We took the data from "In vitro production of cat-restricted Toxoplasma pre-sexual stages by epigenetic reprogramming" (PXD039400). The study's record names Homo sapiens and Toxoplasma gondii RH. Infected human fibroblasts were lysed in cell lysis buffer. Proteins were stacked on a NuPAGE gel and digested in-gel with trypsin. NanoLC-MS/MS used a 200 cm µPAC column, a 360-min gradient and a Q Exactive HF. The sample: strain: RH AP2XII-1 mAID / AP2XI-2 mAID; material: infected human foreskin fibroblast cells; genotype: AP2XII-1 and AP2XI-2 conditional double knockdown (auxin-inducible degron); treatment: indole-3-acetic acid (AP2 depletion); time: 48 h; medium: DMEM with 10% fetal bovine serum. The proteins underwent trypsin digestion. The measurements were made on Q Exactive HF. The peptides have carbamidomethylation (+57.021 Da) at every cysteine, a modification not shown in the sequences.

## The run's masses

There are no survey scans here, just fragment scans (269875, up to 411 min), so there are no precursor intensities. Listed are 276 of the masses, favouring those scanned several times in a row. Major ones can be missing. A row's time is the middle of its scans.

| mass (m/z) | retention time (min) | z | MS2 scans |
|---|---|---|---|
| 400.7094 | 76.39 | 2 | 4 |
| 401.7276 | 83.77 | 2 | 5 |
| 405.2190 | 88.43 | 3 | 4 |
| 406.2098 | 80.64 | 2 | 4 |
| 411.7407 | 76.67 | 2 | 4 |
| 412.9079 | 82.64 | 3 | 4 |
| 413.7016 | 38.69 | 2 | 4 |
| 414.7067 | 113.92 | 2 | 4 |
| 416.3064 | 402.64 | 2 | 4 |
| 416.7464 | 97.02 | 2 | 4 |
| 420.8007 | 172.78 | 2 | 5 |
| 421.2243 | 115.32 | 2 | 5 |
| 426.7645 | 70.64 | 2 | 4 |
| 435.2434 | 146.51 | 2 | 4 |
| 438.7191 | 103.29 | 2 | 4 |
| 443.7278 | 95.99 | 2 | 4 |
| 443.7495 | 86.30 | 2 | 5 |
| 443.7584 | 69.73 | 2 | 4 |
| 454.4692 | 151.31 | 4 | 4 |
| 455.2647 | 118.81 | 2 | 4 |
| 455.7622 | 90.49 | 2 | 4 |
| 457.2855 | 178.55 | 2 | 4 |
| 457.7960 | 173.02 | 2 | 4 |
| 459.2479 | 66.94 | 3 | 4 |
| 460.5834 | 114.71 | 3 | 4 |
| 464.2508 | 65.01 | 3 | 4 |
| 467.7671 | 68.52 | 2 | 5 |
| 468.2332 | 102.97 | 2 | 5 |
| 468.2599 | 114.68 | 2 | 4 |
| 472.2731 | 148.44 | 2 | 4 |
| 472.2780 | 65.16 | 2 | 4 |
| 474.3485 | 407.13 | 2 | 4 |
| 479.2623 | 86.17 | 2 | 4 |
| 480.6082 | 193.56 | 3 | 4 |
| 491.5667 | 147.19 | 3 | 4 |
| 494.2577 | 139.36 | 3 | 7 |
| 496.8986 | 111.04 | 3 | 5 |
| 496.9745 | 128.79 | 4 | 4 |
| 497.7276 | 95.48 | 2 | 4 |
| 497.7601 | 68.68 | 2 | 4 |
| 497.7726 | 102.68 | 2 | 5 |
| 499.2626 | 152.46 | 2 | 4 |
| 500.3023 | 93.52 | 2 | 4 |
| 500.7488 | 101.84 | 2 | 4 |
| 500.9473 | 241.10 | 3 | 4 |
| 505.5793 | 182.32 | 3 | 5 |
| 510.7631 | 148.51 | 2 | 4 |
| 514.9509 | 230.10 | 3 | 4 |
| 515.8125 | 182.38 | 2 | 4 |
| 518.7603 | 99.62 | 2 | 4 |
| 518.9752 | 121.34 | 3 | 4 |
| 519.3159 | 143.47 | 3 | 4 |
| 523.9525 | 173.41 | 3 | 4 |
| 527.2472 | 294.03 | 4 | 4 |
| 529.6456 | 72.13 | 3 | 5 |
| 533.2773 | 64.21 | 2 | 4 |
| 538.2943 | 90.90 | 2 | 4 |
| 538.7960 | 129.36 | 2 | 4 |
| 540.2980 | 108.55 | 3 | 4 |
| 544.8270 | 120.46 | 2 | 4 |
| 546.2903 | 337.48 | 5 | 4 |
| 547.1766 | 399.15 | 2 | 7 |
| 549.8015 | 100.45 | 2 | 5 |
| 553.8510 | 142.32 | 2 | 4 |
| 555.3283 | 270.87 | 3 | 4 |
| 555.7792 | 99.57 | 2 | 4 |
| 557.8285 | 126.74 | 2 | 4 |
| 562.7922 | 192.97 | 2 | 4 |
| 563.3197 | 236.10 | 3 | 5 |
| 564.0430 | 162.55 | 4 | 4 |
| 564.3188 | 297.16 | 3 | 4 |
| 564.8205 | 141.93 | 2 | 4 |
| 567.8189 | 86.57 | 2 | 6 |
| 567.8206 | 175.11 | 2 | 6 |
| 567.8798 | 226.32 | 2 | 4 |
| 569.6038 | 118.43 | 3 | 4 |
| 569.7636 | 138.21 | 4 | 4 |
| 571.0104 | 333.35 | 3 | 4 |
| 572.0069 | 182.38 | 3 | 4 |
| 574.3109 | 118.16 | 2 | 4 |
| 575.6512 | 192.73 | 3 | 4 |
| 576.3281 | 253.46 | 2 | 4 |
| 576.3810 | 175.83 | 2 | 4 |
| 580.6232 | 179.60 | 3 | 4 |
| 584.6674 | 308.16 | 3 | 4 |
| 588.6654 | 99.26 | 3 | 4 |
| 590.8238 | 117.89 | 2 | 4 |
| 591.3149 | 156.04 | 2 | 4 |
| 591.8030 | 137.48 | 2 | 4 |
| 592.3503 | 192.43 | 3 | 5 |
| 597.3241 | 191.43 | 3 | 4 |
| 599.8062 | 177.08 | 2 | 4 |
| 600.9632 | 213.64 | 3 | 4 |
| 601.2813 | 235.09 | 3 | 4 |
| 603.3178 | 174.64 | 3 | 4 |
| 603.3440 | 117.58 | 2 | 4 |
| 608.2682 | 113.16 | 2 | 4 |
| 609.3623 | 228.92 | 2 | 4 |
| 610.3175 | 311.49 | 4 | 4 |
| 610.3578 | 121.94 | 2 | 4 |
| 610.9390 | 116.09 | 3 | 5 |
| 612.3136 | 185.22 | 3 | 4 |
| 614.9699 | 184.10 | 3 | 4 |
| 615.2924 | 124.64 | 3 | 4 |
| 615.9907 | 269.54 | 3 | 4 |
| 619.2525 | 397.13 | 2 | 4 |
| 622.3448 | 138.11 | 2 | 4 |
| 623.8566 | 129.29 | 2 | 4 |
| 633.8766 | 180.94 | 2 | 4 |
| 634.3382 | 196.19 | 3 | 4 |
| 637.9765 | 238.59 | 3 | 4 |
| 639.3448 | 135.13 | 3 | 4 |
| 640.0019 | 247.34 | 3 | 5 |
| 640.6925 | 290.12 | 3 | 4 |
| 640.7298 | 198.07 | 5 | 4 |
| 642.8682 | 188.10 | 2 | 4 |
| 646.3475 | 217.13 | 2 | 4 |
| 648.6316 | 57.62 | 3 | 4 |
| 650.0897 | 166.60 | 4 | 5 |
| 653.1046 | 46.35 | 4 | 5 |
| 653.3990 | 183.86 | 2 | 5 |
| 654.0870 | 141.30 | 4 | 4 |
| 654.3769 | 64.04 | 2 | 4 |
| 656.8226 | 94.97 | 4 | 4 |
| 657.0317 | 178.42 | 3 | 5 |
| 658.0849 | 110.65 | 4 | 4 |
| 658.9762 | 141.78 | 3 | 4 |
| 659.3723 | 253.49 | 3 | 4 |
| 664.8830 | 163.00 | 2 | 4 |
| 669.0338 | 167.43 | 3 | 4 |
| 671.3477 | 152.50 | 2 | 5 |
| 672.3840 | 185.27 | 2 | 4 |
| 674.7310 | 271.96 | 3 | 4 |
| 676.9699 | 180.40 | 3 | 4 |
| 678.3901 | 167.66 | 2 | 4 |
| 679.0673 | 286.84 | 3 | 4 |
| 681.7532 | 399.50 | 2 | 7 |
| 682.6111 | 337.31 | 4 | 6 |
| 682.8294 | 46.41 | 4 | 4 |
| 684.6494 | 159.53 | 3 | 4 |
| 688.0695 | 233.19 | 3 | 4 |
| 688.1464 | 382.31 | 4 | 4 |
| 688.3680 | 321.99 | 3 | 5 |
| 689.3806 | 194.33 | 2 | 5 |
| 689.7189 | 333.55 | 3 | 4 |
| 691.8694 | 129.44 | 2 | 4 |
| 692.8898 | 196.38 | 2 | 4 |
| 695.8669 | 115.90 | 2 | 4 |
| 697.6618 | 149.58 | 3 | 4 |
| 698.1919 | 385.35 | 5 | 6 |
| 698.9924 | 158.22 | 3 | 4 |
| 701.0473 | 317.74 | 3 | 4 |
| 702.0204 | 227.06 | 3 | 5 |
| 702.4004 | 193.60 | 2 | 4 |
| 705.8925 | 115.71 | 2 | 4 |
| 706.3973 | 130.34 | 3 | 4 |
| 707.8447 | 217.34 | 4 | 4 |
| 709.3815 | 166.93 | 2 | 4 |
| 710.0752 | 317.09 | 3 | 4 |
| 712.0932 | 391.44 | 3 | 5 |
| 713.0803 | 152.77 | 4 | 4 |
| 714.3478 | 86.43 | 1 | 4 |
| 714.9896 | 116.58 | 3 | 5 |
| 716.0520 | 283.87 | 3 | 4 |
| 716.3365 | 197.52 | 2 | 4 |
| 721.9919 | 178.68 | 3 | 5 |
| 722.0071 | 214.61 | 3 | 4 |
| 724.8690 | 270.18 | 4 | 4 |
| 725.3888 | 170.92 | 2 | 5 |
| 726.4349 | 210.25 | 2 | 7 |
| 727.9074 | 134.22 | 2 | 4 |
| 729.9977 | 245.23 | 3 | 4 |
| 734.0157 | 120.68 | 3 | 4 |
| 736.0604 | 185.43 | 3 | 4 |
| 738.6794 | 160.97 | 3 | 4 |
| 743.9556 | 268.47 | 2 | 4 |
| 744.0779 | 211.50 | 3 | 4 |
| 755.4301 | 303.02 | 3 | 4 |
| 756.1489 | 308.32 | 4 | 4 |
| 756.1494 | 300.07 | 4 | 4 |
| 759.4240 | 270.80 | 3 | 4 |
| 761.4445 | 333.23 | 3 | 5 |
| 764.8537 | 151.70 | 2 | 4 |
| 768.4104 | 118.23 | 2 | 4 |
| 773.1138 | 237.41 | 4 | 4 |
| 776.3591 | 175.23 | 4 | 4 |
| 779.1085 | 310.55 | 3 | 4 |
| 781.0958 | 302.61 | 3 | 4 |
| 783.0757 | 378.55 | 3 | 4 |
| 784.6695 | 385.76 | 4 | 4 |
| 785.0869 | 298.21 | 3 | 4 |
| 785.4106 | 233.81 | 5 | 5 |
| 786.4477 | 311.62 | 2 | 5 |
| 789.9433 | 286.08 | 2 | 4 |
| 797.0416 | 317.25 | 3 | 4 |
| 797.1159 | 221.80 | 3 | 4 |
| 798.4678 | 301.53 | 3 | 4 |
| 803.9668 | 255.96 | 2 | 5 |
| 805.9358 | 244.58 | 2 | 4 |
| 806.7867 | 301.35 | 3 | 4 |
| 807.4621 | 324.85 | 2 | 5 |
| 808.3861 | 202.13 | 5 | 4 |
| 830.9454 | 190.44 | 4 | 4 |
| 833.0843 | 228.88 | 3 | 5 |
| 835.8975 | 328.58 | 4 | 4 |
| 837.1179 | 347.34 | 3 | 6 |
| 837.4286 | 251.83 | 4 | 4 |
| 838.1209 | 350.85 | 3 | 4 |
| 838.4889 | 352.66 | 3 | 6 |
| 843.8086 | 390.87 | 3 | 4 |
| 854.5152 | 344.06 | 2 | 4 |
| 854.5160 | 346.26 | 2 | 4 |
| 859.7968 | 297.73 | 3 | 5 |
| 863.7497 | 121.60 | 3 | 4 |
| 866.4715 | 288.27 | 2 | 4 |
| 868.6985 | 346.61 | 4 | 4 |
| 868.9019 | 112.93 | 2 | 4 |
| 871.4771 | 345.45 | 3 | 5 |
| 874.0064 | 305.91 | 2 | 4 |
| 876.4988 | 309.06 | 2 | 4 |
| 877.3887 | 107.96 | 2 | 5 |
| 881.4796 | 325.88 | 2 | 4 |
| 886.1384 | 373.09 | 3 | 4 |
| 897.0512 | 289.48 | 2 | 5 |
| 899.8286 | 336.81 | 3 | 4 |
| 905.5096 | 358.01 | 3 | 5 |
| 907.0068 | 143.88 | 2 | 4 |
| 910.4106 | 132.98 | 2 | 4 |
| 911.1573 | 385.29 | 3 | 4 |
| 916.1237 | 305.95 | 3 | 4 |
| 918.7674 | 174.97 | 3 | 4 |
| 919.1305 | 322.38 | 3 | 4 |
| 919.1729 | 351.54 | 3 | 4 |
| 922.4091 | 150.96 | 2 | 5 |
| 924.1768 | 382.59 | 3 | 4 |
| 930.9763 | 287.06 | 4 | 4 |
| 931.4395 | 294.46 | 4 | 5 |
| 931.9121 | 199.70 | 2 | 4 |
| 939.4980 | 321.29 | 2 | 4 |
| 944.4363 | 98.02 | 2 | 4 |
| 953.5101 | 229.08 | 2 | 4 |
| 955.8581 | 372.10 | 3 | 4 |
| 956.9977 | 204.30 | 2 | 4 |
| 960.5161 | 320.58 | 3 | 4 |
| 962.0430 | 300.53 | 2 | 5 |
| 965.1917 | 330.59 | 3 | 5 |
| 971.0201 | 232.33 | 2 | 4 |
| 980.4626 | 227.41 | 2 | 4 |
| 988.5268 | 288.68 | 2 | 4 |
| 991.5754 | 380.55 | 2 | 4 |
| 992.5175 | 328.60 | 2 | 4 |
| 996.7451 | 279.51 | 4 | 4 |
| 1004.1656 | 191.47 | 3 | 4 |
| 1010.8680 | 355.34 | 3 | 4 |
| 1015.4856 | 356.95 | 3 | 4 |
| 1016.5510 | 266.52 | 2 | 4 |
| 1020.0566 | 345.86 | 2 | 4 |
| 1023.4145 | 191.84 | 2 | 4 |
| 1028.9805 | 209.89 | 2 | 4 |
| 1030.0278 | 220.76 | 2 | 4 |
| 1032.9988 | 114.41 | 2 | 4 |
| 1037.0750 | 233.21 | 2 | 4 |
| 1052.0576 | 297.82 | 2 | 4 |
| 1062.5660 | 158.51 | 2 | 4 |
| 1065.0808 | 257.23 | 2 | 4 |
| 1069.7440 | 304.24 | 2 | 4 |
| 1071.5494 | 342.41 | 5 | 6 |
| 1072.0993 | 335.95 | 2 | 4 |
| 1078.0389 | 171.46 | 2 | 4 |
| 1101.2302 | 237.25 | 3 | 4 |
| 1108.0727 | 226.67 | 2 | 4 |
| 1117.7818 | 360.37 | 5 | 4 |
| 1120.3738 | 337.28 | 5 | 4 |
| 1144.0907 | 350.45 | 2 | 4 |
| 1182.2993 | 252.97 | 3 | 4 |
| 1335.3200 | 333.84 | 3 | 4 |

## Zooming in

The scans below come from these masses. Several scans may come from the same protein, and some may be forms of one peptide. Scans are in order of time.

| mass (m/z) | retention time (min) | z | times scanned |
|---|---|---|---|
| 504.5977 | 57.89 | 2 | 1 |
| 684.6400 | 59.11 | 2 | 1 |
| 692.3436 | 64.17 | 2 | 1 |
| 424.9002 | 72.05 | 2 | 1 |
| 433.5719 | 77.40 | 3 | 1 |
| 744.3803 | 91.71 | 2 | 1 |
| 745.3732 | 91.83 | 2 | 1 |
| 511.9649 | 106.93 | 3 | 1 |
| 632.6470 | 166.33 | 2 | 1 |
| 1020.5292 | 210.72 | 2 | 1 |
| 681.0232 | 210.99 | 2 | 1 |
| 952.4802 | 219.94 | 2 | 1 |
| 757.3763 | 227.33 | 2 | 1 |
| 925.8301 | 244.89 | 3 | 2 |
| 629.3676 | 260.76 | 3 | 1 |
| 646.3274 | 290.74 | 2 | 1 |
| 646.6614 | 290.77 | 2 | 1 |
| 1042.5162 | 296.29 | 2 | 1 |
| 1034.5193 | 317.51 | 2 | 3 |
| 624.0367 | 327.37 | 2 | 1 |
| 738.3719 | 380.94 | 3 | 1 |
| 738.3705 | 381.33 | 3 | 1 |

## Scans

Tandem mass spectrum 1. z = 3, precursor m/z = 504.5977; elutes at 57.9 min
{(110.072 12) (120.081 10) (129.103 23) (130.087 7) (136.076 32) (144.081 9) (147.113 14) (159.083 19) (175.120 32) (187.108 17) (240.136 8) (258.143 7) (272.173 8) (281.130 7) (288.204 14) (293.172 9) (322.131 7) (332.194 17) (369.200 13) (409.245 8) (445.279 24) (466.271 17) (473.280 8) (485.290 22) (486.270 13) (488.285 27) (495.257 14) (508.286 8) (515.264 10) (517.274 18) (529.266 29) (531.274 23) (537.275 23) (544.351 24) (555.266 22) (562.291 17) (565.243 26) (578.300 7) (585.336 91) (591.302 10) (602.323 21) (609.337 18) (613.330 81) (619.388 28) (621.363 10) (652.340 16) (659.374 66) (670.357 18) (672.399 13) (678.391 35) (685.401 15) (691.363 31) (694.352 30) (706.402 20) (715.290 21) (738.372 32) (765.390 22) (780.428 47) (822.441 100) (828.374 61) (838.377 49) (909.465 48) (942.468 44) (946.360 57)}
Best hit: KVGEDPSDVPEALR
Match probability: 0.90
Lower-ranked matches: none
From: Ubiquitin carboxyl-terminal hydrolase family 2 protein (TGRH88_014170, A0A7J6KAF6, Toxoplasma gondii)
Fragment matches:
mz,ion
585.336,y5
828.374,b8
175.120,y1
529.266,b5
488.285,y4
288.204,y2
293.172,y5 2+

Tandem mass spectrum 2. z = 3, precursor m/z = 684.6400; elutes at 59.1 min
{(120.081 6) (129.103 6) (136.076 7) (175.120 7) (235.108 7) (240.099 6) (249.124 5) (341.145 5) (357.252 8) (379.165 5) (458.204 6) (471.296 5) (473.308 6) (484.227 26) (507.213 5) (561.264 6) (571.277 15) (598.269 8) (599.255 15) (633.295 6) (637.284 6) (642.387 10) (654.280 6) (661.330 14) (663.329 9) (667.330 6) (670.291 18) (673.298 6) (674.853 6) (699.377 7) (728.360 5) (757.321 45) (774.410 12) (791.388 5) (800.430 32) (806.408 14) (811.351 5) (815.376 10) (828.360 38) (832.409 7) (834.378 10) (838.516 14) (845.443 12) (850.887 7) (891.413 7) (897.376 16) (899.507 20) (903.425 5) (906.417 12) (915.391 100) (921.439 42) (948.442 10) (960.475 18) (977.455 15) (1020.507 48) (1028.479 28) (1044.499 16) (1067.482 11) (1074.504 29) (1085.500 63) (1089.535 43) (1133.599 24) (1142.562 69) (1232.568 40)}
Best hit: EQTTTEEFGLSASADGHDR with an M+1 precursor
Match probability: 0.99
Lower-ranked matches: none
From: Ubiquitin carboxyl-terminal hydrolase family 2 protein (TGRH88_014170, A0A7J6KAF6, Toxoplasma gondii)
Fragment matches:
mz,ion
915.391,y9
1085.500,y11
757.321,y7
1232.568,y12
828.360,y8
1028.479,y10
484.227,y4
670.291,y6
897.376,y9-H2O
599.255,y5
1067.482,y11-H2O
175.120,y1
240.099,b2-H2O
120.081,Imm-F
458.204,y9 2+
507.213,int. TEEF
341.145,b3-H2O
379.165,y7 2+

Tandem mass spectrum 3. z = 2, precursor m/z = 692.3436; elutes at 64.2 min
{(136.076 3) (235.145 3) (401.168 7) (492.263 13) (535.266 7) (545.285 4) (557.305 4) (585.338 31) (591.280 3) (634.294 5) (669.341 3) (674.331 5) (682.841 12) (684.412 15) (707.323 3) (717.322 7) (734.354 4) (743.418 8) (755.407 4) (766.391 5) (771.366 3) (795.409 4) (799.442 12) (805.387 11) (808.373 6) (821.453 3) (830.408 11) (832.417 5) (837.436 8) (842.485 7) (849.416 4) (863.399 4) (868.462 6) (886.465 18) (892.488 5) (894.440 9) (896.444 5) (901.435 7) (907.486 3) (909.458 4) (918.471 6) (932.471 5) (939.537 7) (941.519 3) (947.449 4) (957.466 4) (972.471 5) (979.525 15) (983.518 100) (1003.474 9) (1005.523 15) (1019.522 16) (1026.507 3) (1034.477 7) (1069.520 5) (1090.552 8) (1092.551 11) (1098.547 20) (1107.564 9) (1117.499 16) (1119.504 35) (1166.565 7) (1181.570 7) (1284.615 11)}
Best hit: VGEDPSDVPEALR
Match probability: 0.99
Lower-ranked matches: none
From: Ubiquitin carboxyl-terminal hydrolase family 2 protein (TGRH88_014170, A0A7J6KAF6, Toxoplasma gondii)
Fragment matches:
mz,ion
983.518,y9
585.338,y5
1098.547,y10
886.465,y8
684.412,y6
492.263,y9 2+
799.442,y7
1284.615,y12
401.168,b4
868.462,y8-H2O
634.294,y12-NH3 2+

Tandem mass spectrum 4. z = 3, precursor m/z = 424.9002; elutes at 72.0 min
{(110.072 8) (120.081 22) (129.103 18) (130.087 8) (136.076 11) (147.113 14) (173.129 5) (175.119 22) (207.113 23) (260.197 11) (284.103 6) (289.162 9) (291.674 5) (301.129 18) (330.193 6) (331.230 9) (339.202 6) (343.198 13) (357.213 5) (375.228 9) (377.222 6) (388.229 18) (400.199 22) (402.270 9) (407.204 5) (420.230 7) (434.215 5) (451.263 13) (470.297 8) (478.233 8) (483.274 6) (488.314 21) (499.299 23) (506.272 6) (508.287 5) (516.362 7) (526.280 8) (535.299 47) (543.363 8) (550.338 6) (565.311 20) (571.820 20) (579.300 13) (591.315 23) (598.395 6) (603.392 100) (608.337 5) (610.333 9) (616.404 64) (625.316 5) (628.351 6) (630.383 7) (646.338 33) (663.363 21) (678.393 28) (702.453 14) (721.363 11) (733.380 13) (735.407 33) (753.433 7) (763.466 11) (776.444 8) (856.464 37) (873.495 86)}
Best hit: VYHPLQFVNR
Match probability: 0.99
Lower-ranked matches: none
From: Ubiquitin carboxyl-terminal hydrolase family 2 protein (TGRH88_014170, A0A7J6KAF6, Toxoplasma gondii)
Fragment matches:
mz,ion
873.495,y7
535.299,y4
856.464,y7-NH3
646.338,y5-NH3
120.081,Imm-F
400.199,b3
175.119,y1
663.363,y5
388.229,y3
721.363,b6-NH3
136.076,Imm-Y
610.333,b5
289.162,y2
110.072,Imm-H
776.444,y6
339.202,int. PLQ

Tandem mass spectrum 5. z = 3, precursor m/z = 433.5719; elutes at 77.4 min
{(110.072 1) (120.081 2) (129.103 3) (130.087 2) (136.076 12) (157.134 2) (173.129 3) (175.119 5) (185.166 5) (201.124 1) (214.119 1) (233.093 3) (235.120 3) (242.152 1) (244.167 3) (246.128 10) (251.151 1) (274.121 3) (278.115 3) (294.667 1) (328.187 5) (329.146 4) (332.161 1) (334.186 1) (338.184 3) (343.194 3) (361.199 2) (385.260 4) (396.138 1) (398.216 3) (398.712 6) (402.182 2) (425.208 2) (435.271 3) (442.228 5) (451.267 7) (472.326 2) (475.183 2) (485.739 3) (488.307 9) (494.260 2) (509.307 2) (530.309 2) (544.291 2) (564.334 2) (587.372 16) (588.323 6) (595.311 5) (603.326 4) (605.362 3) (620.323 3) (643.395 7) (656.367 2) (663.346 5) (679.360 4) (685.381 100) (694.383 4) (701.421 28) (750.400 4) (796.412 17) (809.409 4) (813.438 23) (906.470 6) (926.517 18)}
Best hit: LVCLQPHLYR
Match probability: 0.90
Lower-ranked matches: none
From: Ubiquitin carboxyl-terminal hydrolase family 2 protein (TGRH88_014170, A0A7J6KAF6, Toxoplasma gondii)
Fragment matches:
mz,ion
685.381,y5
813.438,y6
926.517,y7
796.412,y6-NH3
136.076,Imm-Y
246.128,int. CL-CO
451.267,y3
588.323,y4
398.712,y6-NH3 2+
185.166,a2
175.119,y1
235.120,int. PH
274.121,int. CL
338.184,y2
343.194,y5 2+
402.182,int. CLQ
251.151,int. HL
294.667,y4 2+
110.072,Imm-H
242.152,int. LQ

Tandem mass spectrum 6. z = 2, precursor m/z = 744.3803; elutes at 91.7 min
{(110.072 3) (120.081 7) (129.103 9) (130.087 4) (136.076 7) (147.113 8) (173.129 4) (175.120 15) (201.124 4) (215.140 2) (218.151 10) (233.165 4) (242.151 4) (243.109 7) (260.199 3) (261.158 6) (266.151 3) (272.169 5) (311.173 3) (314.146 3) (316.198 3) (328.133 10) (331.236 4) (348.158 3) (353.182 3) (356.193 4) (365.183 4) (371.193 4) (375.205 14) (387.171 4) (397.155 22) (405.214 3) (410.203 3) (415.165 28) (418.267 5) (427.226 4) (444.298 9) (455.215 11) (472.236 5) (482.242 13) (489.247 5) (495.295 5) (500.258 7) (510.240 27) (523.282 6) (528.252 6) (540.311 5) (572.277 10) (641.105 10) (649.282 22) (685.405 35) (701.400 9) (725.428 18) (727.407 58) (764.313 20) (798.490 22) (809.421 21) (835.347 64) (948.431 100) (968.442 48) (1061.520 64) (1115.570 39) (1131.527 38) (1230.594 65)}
Best hit: LANQLLADCNPMK
Match probability: 0.90
Lower-ranked matches: none
From: Ubiquitin carboxyl-terminal hydrolase family 2 protein (TGRH88_014170, A0A7J6KAF6, Toxoplasma gondii)
Fragment matches:
mz,ion
948.431,y8
835.347,y7
1061.520,y9
649.282,y5
764.313,y6
375.205,y3
129.103,y1-H2O
147.113,y1
523.282,b5-NH3
489.247,y4
540.311,b5
427.226,b4
130.087,y1-NH3
356.193,int. NQL
314.146,int. ANQ
410.203,b4-NH3

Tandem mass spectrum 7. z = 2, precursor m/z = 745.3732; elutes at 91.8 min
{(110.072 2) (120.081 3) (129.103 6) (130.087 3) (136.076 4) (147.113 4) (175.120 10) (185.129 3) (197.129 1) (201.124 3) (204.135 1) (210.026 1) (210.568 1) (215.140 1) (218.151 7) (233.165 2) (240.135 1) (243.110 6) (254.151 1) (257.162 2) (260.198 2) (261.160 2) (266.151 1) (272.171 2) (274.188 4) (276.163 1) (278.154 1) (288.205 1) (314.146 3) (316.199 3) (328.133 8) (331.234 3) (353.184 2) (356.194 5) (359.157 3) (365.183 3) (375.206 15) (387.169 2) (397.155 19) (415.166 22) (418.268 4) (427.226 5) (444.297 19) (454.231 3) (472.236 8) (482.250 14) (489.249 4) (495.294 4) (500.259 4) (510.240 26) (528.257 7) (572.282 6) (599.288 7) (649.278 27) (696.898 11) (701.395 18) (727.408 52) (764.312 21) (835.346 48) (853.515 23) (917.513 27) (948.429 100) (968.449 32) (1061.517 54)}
Best hit: LANQLLADCNPMK with an M+2 precursor
Match probability: 0.98
Lower-ranked matches: none
From: Ubiquitin carboxyl-terminal hydrolase family 2 protein (TGRH88_014170, A0A7J6KAF6, Toxoplasma gondii)
Fragment matches:
mz,ion
948.429,y8
1061.517,y9
835.346,y7
649.278,y5
764.312,y6
375.206,y3
243.110,int. NQ
129.103,y1-H2O
427.226,b4
356.194,int. NQL
147.113,y1
489.249,y4
185.129,b2
130.087,y1-NH3
314.146,int. ANQ
278.154,y2

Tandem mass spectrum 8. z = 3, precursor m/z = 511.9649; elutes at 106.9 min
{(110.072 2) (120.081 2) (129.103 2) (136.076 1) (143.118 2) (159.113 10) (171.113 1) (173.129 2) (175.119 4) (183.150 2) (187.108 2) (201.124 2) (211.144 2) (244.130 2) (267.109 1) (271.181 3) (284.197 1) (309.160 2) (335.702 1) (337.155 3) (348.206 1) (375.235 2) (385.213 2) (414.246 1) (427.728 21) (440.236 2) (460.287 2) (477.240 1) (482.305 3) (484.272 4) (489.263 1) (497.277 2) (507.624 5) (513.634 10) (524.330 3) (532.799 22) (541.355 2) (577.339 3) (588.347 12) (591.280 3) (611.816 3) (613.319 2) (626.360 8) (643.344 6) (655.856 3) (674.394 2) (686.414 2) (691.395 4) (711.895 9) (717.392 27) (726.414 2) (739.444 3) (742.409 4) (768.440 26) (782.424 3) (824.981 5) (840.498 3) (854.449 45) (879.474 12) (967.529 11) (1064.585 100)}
Best hit: SVGILPIHEQITAR
Match probability: 0.99
Lower-ranked matches: none
From: Ubiquitin carboxyl-terminal hydrolase family 2 protein (TGRH88_014170, A0A7J6KAF6, Toxoplasma gondii)
Fragment matches:
mz,ion
1064.585,y9
854.449,y7
717.392,y6
532.799,y9 2+
427.728,y7 2+
588.347,y5
967.529,y8
159.113,a2
175.119,y1
484.272,y8 2+
674.394,y12 2+
460.287,y4
110.072,Imm-H
244.130,b3
187.108,b2
183.150,int. LP-CO
143.118,int. GI-CO
211.144,int. LP
171.113,int. GI
348.206,int. PIH
267.109,int. HE
284.197,int. GIL

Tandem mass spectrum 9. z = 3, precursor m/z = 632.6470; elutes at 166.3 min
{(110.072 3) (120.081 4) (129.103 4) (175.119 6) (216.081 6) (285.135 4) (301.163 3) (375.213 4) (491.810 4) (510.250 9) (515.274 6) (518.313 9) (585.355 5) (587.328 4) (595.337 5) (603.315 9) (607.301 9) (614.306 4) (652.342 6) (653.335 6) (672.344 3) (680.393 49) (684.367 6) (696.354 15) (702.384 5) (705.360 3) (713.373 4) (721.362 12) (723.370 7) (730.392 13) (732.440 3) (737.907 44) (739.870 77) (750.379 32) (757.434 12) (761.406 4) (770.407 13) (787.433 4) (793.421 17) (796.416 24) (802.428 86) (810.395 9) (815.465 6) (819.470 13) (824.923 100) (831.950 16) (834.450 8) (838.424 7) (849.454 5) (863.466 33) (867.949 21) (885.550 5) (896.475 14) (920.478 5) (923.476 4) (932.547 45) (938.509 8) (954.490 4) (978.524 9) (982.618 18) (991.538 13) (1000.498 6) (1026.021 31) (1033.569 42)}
Best hit: CMEDGLTRPFALESLR with an M+1 precursor
Match probability: 0.80
Lower-ranked matches: anything else 0.20
From: Ubiquitin carboxyl-terminal hydrolase family 2 protein (TGRH88_014170, A0A7J6KAF6, Toxoplasma gondii), if the peptide is right
Fragment matches:
mz,ion
802.428,y14 2+
680.393,y12 2+
737.907,y13 2+
867.949,y15 2+
793.421,y14-H2O 2+
175.119,y1
595.337,y10 2+
120.081,Imm-F

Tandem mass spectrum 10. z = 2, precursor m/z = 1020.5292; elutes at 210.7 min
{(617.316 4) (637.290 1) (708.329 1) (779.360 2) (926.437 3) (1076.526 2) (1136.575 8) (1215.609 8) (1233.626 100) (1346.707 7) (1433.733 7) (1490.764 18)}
Best hit: YVSSLGSLPPLFAASSSGGSR
Match probability: 0.90
Lower-ranked matches: none
From: Ubiquitin carboxyl-terminal hydrolase family 2 protein (TGRH88_014170, A0A7J6KAF6, Toxoplasma gondii)
Fragment matches:
mz,ion
1233.626,y13
1490.764,b15
1215.609,y13-H2O
1136.575,y12
1346.707,y14
1433.733,y15
617.316,y13 2+
926.437,y10
779.360,y9
708.329,y8
637.290,y7

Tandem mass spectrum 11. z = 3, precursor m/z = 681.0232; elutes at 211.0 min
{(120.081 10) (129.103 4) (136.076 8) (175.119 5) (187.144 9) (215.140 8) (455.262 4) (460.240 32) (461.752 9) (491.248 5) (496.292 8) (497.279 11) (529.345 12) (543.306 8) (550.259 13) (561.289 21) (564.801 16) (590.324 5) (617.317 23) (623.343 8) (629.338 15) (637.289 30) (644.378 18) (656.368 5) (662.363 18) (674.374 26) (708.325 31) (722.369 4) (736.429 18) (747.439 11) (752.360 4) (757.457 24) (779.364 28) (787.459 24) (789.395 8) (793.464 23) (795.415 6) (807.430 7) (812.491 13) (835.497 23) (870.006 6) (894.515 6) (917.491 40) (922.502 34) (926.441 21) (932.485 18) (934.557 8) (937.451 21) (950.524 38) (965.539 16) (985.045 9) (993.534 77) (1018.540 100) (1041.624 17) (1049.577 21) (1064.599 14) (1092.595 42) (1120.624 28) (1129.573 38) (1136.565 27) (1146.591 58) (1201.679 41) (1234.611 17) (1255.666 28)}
Best hit: YVSSLGSLPPLFAASSSGGSR with an M+1 precursor
Match probability: 0.90
Lower-ranked matches: none
From: Ubiquitin carboxyl-terminal hydrolase family 2 protein (TGRH88_014170, A0A7J6KAF6, Toxoplasma gondii)
Fragment matches:
mz,ion
708.325,y8
637.289,y7
779.364,y9
1136.565,y12
617.317,y13 2+
926.441,y10
550.259,y6
120.081,Imm-F
136.076,Imm-Y
807.430,b8
175.119,y1

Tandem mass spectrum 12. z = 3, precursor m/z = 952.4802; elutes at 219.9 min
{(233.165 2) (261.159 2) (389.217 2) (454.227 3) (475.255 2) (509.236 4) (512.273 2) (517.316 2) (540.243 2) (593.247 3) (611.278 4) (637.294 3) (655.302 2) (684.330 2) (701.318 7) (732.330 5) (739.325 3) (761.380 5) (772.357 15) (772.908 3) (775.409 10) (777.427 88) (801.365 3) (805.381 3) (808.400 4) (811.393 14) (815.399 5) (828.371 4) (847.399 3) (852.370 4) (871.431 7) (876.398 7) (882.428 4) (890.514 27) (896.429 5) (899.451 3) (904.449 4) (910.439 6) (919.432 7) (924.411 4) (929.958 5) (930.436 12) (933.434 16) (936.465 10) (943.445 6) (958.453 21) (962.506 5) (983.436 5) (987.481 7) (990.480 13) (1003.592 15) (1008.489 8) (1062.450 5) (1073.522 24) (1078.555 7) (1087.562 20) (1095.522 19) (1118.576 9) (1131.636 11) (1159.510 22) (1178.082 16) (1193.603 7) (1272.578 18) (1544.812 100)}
Best hit: ESSPVSLDLSSHAPGGSDGALLPYLSAAR with an M+1 precursor
Match probability: 0.90
Lower-ranked matches: none
From: Ubiquitin carboxyl-terminal hydrolase family 2 protein (TGRH88_014170, A0A7J6KAF6, Toxoplasma gondii)
Fragment matches:
mz,ion
1544.812,y16
777.427,y7
890.514,y8
1178.082,y24 2+
1003.592,y9
1131.636,y11
910.439,b9-H2O
772.908,y16 2+
512.273,int. PVSLD
517.316,y5
389.217,y7 2+

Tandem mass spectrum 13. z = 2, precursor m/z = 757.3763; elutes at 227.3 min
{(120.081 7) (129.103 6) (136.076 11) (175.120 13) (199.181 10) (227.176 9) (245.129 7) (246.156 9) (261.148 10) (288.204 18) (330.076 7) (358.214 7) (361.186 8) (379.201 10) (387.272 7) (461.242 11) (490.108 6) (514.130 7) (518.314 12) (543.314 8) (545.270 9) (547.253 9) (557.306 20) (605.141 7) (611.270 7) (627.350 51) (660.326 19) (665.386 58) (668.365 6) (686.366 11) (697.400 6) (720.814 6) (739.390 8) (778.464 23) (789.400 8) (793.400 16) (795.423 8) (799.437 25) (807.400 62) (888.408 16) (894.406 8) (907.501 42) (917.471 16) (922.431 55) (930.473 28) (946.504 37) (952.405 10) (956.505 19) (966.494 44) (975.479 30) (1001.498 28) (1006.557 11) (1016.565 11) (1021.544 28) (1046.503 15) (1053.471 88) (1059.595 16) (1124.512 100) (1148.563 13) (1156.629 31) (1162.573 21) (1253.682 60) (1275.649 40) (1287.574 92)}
Best hit: LLYAMDFLADDAR
Match probability: 0.99
Lower-ranked matches: none
From: Ubiquitin carboxyl-terminal hydrolase family 2 protein (TGRH88_014170, A0A7J6KAF6, Toxoplasma gondii)
Fragment matches:
mz,ion
1124.512,y10
1287.574,y11
1053.471,y9
807.400,y7
922.431,y8
660.326,y6
175.120,y1
136.076,Imm-Y
199.181,a2
227.176,b2
547.253,y5
246.156,y2
361.186,y3
789.400,y7-H2O
120.081,Imm-F

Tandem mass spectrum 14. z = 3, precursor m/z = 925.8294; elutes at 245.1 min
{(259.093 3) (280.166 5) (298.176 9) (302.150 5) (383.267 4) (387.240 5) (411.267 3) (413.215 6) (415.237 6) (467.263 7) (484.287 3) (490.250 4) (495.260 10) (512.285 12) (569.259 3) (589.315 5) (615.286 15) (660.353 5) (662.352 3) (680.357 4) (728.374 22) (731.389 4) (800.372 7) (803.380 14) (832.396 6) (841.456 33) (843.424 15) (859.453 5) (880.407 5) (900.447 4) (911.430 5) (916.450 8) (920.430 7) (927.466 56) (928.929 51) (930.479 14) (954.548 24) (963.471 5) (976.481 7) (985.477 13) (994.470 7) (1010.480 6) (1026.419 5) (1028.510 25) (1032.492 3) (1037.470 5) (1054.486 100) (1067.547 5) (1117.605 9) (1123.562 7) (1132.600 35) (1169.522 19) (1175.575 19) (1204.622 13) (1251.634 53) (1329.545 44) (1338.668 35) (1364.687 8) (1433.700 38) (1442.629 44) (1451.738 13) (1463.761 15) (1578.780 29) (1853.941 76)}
Best hit: GLQNVPSLLPASFLSPSHAQAAVVDEK
Match probability: 0.99
Lower-ranked matches: none
From: Ubiquitin carboxyl-terminal hydrolase family 2 protein (TGRH88_014170, A0A7J6KAF6, Toxoplasma gondii)
Fragment matches:
mz,ion
1853.941,y18
927.466,y18 2+
1251.634,y12
1338.668,y13
1132.600,y22 2+
841.456,y8-H2O
843.424,y16 2+
930.479,y9
1451.738,y14
512.285,b5
495.260,b5-NH3
298.176,int. PSL
413.215,b4
660.353,y6
280.166,int. PSL-H2O
1067.547,y10
859.453,y8
589.315,y5
490.250,y4
731.389,y7
484.287,a5
Further peaks fit a co-eluting peptide: VPVDPATYGQFYGGDSYIILYNYR (3+), giving y4 615.286, b7 680.357, y5 728.374, b9 900.447, b10 1028.510, y8 1117.605, b11 1175.575, y12 1433.700

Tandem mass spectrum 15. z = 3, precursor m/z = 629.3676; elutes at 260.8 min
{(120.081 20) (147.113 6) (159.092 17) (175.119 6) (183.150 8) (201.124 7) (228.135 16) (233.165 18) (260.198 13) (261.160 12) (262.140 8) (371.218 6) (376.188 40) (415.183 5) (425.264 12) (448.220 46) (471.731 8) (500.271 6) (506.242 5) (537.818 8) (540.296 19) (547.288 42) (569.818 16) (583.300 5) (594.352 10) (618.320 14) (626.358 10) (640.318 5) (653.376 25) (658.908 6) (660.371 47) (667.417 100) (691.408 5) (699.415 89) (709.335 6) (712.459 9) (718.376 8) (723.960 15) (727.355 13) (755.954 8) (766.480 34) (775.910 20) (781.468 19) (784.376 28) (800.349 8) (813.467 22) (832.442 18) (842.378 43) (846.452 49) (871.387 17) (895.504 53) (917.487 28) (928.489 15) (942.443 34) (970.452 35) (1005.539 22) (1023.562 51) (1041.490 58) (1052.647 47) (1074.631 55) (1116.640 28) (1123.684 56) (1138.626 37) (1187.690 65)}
Best hit: FLDLPLATM[Oxidation]RPLLELK
Match probability: 0.90
Lower-ranked matches: none
From: Ubiquitin carboxyl-terminal hydrolase family 2 protein (TGRH88_014170, A0A7J6KAF6, Toxoplasma gondii)
Fragment matches:
mz,ion
699.415,b6
1187.690,y10
1123.684,y10-CH4SO
1052.647,y9-CH4SO
376.188,b3
1116.640,y9
813.467,y14 2+
120.081,Imm-F
781.468,y14-CH4SO 2+
233.165,a2
723.960,y13-CH4SO 2+
260.198,y2
261.160,b2
594.352,y10 2+
712.459,y6
755.954,y13 2+
147.113,y1
Further peaks fit a co-eluting peptide: VAAGHFGSGWAWLVWDK (3+), giving y2 262.140, y3 448.220, y4 547.288, b6 583.300, b7 640.318, y5 660.371, b8 727.355, b9 784.376, y6 846.452, y7 917.487, b10 970.452, b11 1041.490

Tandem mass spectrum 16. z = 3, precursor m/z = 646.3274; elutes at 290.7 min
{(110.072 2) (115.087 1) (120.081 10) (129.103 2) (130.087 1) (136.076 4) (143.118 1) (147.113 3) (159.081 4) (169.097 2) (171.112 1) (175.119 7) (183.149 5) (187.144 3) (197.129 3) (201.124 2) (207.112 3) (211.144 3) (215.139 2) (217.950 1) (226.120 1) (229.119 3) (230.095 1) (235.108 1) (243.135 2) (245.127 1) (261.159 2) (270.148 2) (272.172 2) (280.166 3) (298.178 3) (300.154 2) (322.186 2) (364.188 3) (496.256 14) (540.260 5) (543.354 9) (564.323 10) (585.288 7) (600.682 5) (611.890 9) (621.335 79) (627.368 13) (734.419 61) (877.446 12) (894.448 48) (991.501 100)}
Best hit: FSPLSLADNPCLGEIFR with an M+1 precursor
Match probability: 0.95
Lower-ranked matches: none
From: Ubiquitin carboxyl-terminal hydrolase family 2 protein (TGRH88_014170, A0A7J6KAF6, Toxoplasma gondii)
Fragment matches:
mz,ion
991.501,y8
621.335,y5
734.419,y6
894.448,y7
496.256,y8 2+
120.081,Imm-F
564.323,y4
175.119,y1
183.149,int. PL-CO
211.144,int. PL
207.112,a2
298.178,int. SPL
280.166,int. SPL-H2O
322.186,y2
201.124,int. LS
243.135,int. EI
215.139,int. EI-CO
300.154,int. LAD
261.159,int. IF
171.112,int. LG
143.118,int. LG-CO
235.108,b2

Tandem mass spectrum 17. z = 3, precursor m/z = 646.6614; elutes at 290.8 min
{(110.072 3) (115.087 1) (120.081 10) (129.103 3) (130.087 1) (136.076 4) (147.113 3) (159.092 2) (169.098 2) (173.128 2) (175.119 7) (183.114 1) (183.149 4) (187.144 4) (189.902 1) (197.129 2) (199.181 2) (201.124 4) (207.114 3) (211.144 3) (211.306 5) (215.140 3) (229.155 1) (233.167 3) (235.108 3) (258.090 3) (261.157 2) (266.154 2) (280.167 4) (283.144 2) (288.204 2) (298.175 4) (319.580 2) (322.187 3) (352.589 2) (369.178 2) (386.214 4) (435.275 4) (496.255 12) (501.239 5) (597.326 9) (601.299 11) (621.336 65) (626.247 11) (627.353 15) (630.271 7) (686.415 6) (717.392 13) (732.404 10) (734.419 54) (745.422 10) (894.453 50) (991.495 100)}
Best hit: FSPLSLADNPCLGEIFR with an M+2 precursor
Match probability: 0.95
Lower-ranked matches: none
From: Ubiquitin carboxyl-terminal hydrolase family 2 protein (TGRH88_014170, A0A7J6KAF6, Toxoplasma gondii)
Fragment matches:
mz,ion
991.495,y8
621.336,y5
734.419,y6
894.453,y7
627.353,b6-H2O
717.392,y6-NH3
496.255,y8 2+
120.081,Imm-F
597.326,int. PLSLAD
175.119,y1
298.175,int. SPL
183.149,int. PL-CO
201.124,int. LS
280.167,int. SPL-H2O
435.275,y3
322.187,y2
207.114,a2
211.144,int. PL
235.108,b2
258.090,int. PC
233.167,int. IF-CO
261.157,int. IF
173.128,int. LS-CO
183.114,int. LS-H2O

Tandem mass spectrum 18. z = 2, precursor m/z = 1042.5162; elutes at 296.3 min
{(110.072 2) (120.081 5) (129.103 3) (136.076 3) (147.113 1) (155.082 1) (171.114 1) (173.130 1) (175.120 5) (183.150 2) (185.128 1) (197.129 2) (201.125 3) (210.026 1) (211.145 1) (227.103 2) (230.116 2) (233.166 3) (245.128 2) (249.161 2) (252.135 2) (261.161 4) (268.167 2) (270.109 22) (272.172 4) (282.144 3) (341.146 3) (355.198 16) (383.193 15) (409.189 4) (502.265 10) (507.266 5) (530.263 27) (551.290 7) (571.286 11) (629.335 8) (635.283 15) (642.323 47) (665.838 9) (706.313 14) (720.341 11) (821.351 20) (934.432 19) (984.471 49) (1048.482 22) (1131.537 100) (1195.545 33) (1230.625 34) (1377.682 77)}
Best hit: IFPGDIFVFNIDAPESM[Oxidation]R
Match probability: 0.99
Lower-ranked matches: none
From: Ubiquitin carboxyl-terminal hydrolase family 2 protein (TGRH88_014170, A0A7J6KAF6, Toxoplasma gondii)
Fragment matches:
mz,ion
1377.682,y12-CH4SO
642.323,y6-CH4SO
1195.545,y10
530.263,b5
270.109,int. PGD
1048.482,y9
821.351,y7
934.432,y8
383.193,int. PGDI
635.283,y5
571.286,y5-CH4SO
502.265,a5
629.335,int. PGDIFV
175.120,y1
120.081,Imm-F
261.161,b2
409.189,y3
233.166,a2

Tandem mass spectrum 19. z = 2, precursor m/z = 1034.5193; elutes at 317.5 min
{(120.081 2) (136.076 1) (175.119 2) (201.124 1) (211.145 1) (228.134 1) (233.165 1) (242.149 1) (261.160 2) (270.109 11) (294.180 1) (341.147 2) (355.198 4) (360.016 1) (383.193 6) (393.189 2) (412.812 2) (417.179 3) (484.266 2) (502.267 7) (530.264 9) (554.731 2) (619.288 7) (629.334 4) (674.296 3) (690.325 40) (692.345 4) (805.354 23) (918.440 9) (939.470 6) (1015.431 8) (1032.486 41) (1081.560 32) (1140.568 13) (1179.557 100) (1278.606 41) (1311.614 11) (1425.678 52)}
Against scan 18, this peptide measures about 15.99 Da lighter. Shared peaks include that scan's b2, b5 and y1. Moved by the same mass: scan 18's y3 to 393.189, y5 to 619.288, y7 to 805.354, y8 to 918.440, y9 to 1032.486.
Best hit: IFPGDIFVFNIDAPESMR
Match probability: 0.99
Lower-ranked matches: none
From: Ubiquitin carboxyl-terminal hydrolase family 2 protein (TGRH88_014170, A0A7J6KAF6, Toxoplasma gondii)
Fragment matches:
mz,ion
1179.557,y10
1425.678,y12
1032.486,y9
1278.606,y11
690.325,y6
805.354,y7
270.109,int. PGD
918.440,y8
530.264,b5
1015.431,y9-NH3
619.288,y5
502.267,a5
383.193,int. PGDI
629.334,int. PGDIFV
417.179,int. FPGD
261.160,b2
175.119,y1
393.189,y3
120.081,Imm-F
233.165,a2
228.134,int. NI

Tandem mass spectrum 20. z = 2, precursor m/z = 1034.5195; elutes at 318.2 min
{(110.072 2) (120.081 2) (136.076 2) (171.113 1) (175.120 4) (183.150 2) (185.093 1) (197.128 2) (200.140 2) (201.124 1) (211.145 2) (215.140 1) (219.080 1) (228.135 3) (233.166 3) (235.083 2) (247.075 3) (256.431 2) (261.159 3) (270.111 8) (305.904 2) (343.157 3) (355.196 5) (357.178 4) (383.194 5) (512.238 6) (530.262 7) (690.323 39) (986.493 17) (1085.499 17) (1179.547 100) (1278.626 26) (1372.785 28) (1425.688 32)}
Same precursor as scan 19. Recurring here: scan 19's b2, b5, y1, y6, y10, y11 and y12.
Best hit: IFPGDIFVFNIDAPESMR
Match probability: 0.90
Lower-ranked matches: none
From: Ubiquitin carboxyl-terminal hydrolase family 2 protein (TGRH88_014170, A0A7J6KAF6, Toxoplasma gondii)
Fragment matches:
mz,ion
1179.547,y10
690.323,y6
1425.688,y12
1278.626,y11
270.111,int. PGD
530.262,b5
383.194,int. PGDI
175.120,y1
261.159,b2
228.135,int. NI
233.166,a2
120.081,Imm-F
200.140,int. NI-CO
219.080,int. SM

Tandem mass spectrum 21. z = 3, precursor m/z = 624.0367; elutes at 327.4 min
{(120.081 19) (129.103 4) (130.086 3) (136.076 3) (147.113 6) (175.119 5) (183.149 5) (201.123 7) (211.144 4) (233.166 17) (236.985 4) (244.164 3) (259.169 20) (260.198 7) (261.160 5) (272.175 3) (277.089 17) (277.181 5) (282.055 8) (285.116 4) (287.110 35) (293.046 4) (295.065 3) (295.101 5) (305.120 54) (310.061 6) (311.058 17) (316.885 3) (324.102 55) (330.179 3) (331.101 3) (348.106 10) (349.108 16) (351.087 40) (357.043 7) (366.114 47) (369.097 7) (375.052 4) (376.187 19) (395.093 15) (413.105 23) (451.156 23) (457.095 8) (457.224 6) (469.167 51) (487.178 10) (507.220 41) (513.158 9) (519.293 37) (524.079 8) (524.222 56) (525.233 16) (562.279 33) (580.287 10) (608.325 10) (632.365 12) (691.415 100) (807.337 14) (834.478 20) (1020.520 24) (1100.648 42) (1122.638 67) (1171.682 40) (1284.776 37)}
Against scan 15, this peptide measures about 15.99 Da lighter. Recurring here: scan 15's b2, b3, y1 and y2. Shifted by that mass: that scan's y9 to 1100.648, y10 to 1171.682.
Best hit: FLDLPLATMRPLLELK
Match probability: 0.99
Lower-ranked matches: none
From: Ubiquitin carboxyl-terminal hydrolase family 2 protein (TGRH88_014170, A0A7J6KAF6, Toxoplasma gondii)
Fragment matches:
mz,ion
691.415,y12 2+
1100.648,y9
1171.682,y10
1284.776,y11
120.081,Imm-F
376.187,b3
233.166,a2
260.198,y2
147.113,y1
261.160,b2
129.103,y1-H2O
130.086,y1-NH3

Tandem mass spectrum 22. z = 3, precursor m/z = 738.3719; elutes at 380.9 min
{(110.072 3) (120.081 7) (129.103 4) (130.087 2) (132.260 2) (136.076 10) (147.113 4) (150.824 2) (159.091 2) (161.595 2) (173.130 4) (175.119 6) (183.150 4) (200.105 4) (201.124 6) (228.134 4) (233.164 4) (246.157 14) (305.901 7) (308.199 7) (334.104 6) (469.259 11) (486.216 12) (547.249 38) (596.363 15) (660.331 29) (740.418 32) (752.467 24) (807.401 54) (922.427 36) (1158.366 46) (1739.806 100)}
Compared with scan 13, this peptide measures about 699.36 Da heavier. The peaks in common include that scan's y1, y2, y5, y6, y7 and y8.
Best hit: ASPPIAFLLYAM[Oxidation]DFLADDAR
Match probability: 0.90
Lower-ranked matches: none
From: Ubiquitin carboxyl-terminal hydrolase family 2 protein (TGRH88_014170, A0A7J6KAF6, Toxoplasma gondii)
Fragment matches:
mz,ion
807.401,y7
547.249,y5
922.427,y8
660.331,y6
246.157,y2
136.076,Imm-Y
120.081,Imm-F
308.199,int. PPI
175.119,y1
228.134,a3

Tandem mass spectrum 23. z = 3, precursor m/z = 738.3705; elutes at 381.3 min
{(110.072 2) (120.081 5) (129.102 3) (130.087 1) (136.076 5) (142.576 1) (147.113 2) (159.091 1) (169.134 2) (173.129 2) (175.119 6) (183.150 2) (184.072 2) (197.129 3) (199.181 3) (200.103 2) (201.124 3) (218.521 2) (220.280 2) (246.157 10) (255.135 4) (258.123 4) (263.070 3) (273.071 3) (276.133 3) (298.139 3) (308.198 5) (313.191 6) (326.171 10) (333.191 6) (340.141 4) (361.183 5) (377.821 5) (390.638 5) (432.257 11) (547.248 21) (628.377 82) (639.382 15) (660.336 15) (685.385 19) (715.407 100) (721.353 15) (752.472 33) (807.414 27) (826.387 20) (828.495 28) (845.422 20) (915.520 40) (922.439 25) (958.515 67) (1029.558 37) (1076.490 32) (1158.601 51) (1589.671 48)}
Same precursor as scan 22 and at about the same time. Recurring here: that scan's y1, y2, y5, y6 and y8.
Best hit: ASPPIAFLLYAM[Oxidation]DFLADDAR
Match probability: 0.90
Lower-ranked matches: none
From: Ubiquitin carboxyl-terminal hydrolase family 2 protein (TGRH88_014170, A0A7J6KAF6, Toxoplasma gondii)
Fragment matches:
mz,ion
922.439,y8
547.248,y5
660.336,y6
246.157,y2
175.119,y1
136.076,Imm-Y
361.183,y3
120.081,Imm-F
Further peaks fit a co-eluting peptide: WAFGAIAQLVENSLSPVVASR (3+), giving b2 258.123, y3 333.191, y4 432.257, y6 628.377, y7 715.407, y8 828.495, b9 958.515

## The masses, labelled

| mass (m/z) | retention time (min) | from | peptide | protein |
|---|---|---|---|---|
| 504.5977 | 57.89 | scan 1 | KVGEDPSDVPEALR | Ubiquitin carboxyl-terminal hydrolase family 2 protein (A0A7J6KAF6) |
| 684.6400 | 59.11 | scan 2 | EQTTTEEFGLSASADGHDR with an M+1 precursor | Ubiquitin carboxyl-terminal hydrolase family 2 protein (A0A7J6KAF6) |
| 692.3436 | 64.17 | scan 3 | VGEDPSDVPEALR | Ubiquitin carboxyl-terminal hydrolase family 2 protein (A0A7J6KAF6) |
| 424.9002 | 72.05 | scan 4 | VYHPLQFVNR | Ubiquitin carboxyl-terminal hydrolase family 2 protein (A0A7J6KAF6) |
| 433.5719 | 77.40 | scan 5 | LVCLQPHLYR | Ubiquitin carboxyl-terminal hydrolase family 2 protein (A0A7J6KAF6) |
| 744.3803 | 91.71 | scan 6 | LANQLLADCNPMK | Ubiquitin carboxyl-terminal hydrolase family 2 protein (A0A7J6KAF6) |
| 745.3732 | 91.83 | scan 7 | LANQLLADCNPMK with an M+2 precursor | Ubiquitin carboxyl-terminal hydrolase family 2 protein (A0A7J6KAF6) |
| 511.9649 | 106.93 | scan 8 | SVGILPIHEQITAR | Ubiquitin carboxyl-terminal hydrolase family 2 protein (A0A7J6KAF6) |
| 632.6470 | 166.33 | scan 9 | CMEDGLTRPFALESLR with an M+1 precursor (uncertain) | Ubiquitin carboxyl-terminal hydrolase family 2 protein (A0A7J6KAF6), if the peptide is right |
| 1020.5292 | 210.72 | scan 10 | YVSSLGSLPPLFAASSSGGSR | Ubiquitin carboxyl-terminal hydrolase family 2 protein (A0A7J6KAF6) |
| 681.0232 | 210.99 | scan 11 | YVSSLGSLPPLFAASSSGGSR with an M+1 precursor | Ubiquitin carboxyl-terminal hydrolase family 2 protein (A0A7J6KAF6) |
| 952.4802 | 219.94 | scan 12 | ESSPVSLDLSSHAPGGSDGALLPYLSAAR with an M+1 precursor | Ubiquitin carboxyl-terminal hydrolase family 2 protein (A0A7J6KAF6) |
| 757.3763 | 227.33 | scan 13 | LLYAMDFLADDAR | Ubiquitin carboxyl-terminal hydrolase family 2 protein (A0A7J6KAF6) |
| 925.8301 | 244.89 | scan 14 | GLQNVPSLLPASFLSPSHAQAAVVDEK | Ubiquitin carboxyl-terminal hydrolase family 2 protein (A0A7J6KAF6) |
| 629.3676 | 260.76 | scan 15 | FLDLPLATM[Oxidation]RPLLELK | Ubiquitin carboxyl-terminal hydrolase family 2 protein (A0A7J6KAF6) |
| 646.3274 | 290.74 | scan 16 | FSPLSLADNPCLGEIFR with an M+1 precursor | Ubiquitin carboxyl-terminal hydrolase family 2 protein (A0A7J6KAF6) |
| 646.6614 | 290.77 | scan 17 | FSPLSLADNPCLGEIFR with an M+2 precursor | Ubiquitin carboxyl-terminal hydrolase family 2 protein (A0A7J6KAF6) |
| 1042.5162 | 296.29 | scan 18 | IFPGDIFVFNIDAPESM[Oxidation]R | Ubiquitin carboxyl-terminal hydrolase family 2 protein (A0A7J6KAF6) |
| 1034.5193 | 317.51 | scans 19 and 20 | IFPGDIFVFNIDAPESMR | Ubiquitin carboxyl-terminal hydrolase family 2 protein (A0A7J6KAF6) |
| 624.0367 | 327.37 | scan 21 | FLDLPLATMRPLLELK | Ubiquitin carboxyl-terminal hydrolase family 2 protein (A0A7J6KAF6) |
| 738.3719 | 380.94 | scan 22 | ASPPIAFLLYAM[Oxidation]DFLADDAR | Ubiquitin carboxyl-terminal hydrolase family 2 protein (A0A7J6KAF6) |
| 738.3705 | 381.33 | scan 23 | ASPPIAFLLYAM[Oxidation]DFLADDAR | Ubiquitin carboxyl-terminal hydrolase family 2 protein (A0A7J6KAF6) |

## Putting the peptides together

- Scans 1, 2, 3, 4, 5, 6, 7, 8, 10, 11, 12, 13, 14, 15, 16, 17, 18, 19, 20, 21, 22 and 23: 15 peptides of Ubiquitin carboxyl-terminal hydrolase family 2 protein (TGRH88_014170, A0A7J6KAF6, Toxoplasma gondii). These scans cover residues 964-976, 1010-1019, 1021-1036, 1040-1053, 1078-1114, 1225-1238, 1256-1265, 1287-1307, 1406-1423, 1441-1459, 1469-1495 and 1620-1648 of its 2291 residues. Scan 9 may belong here too.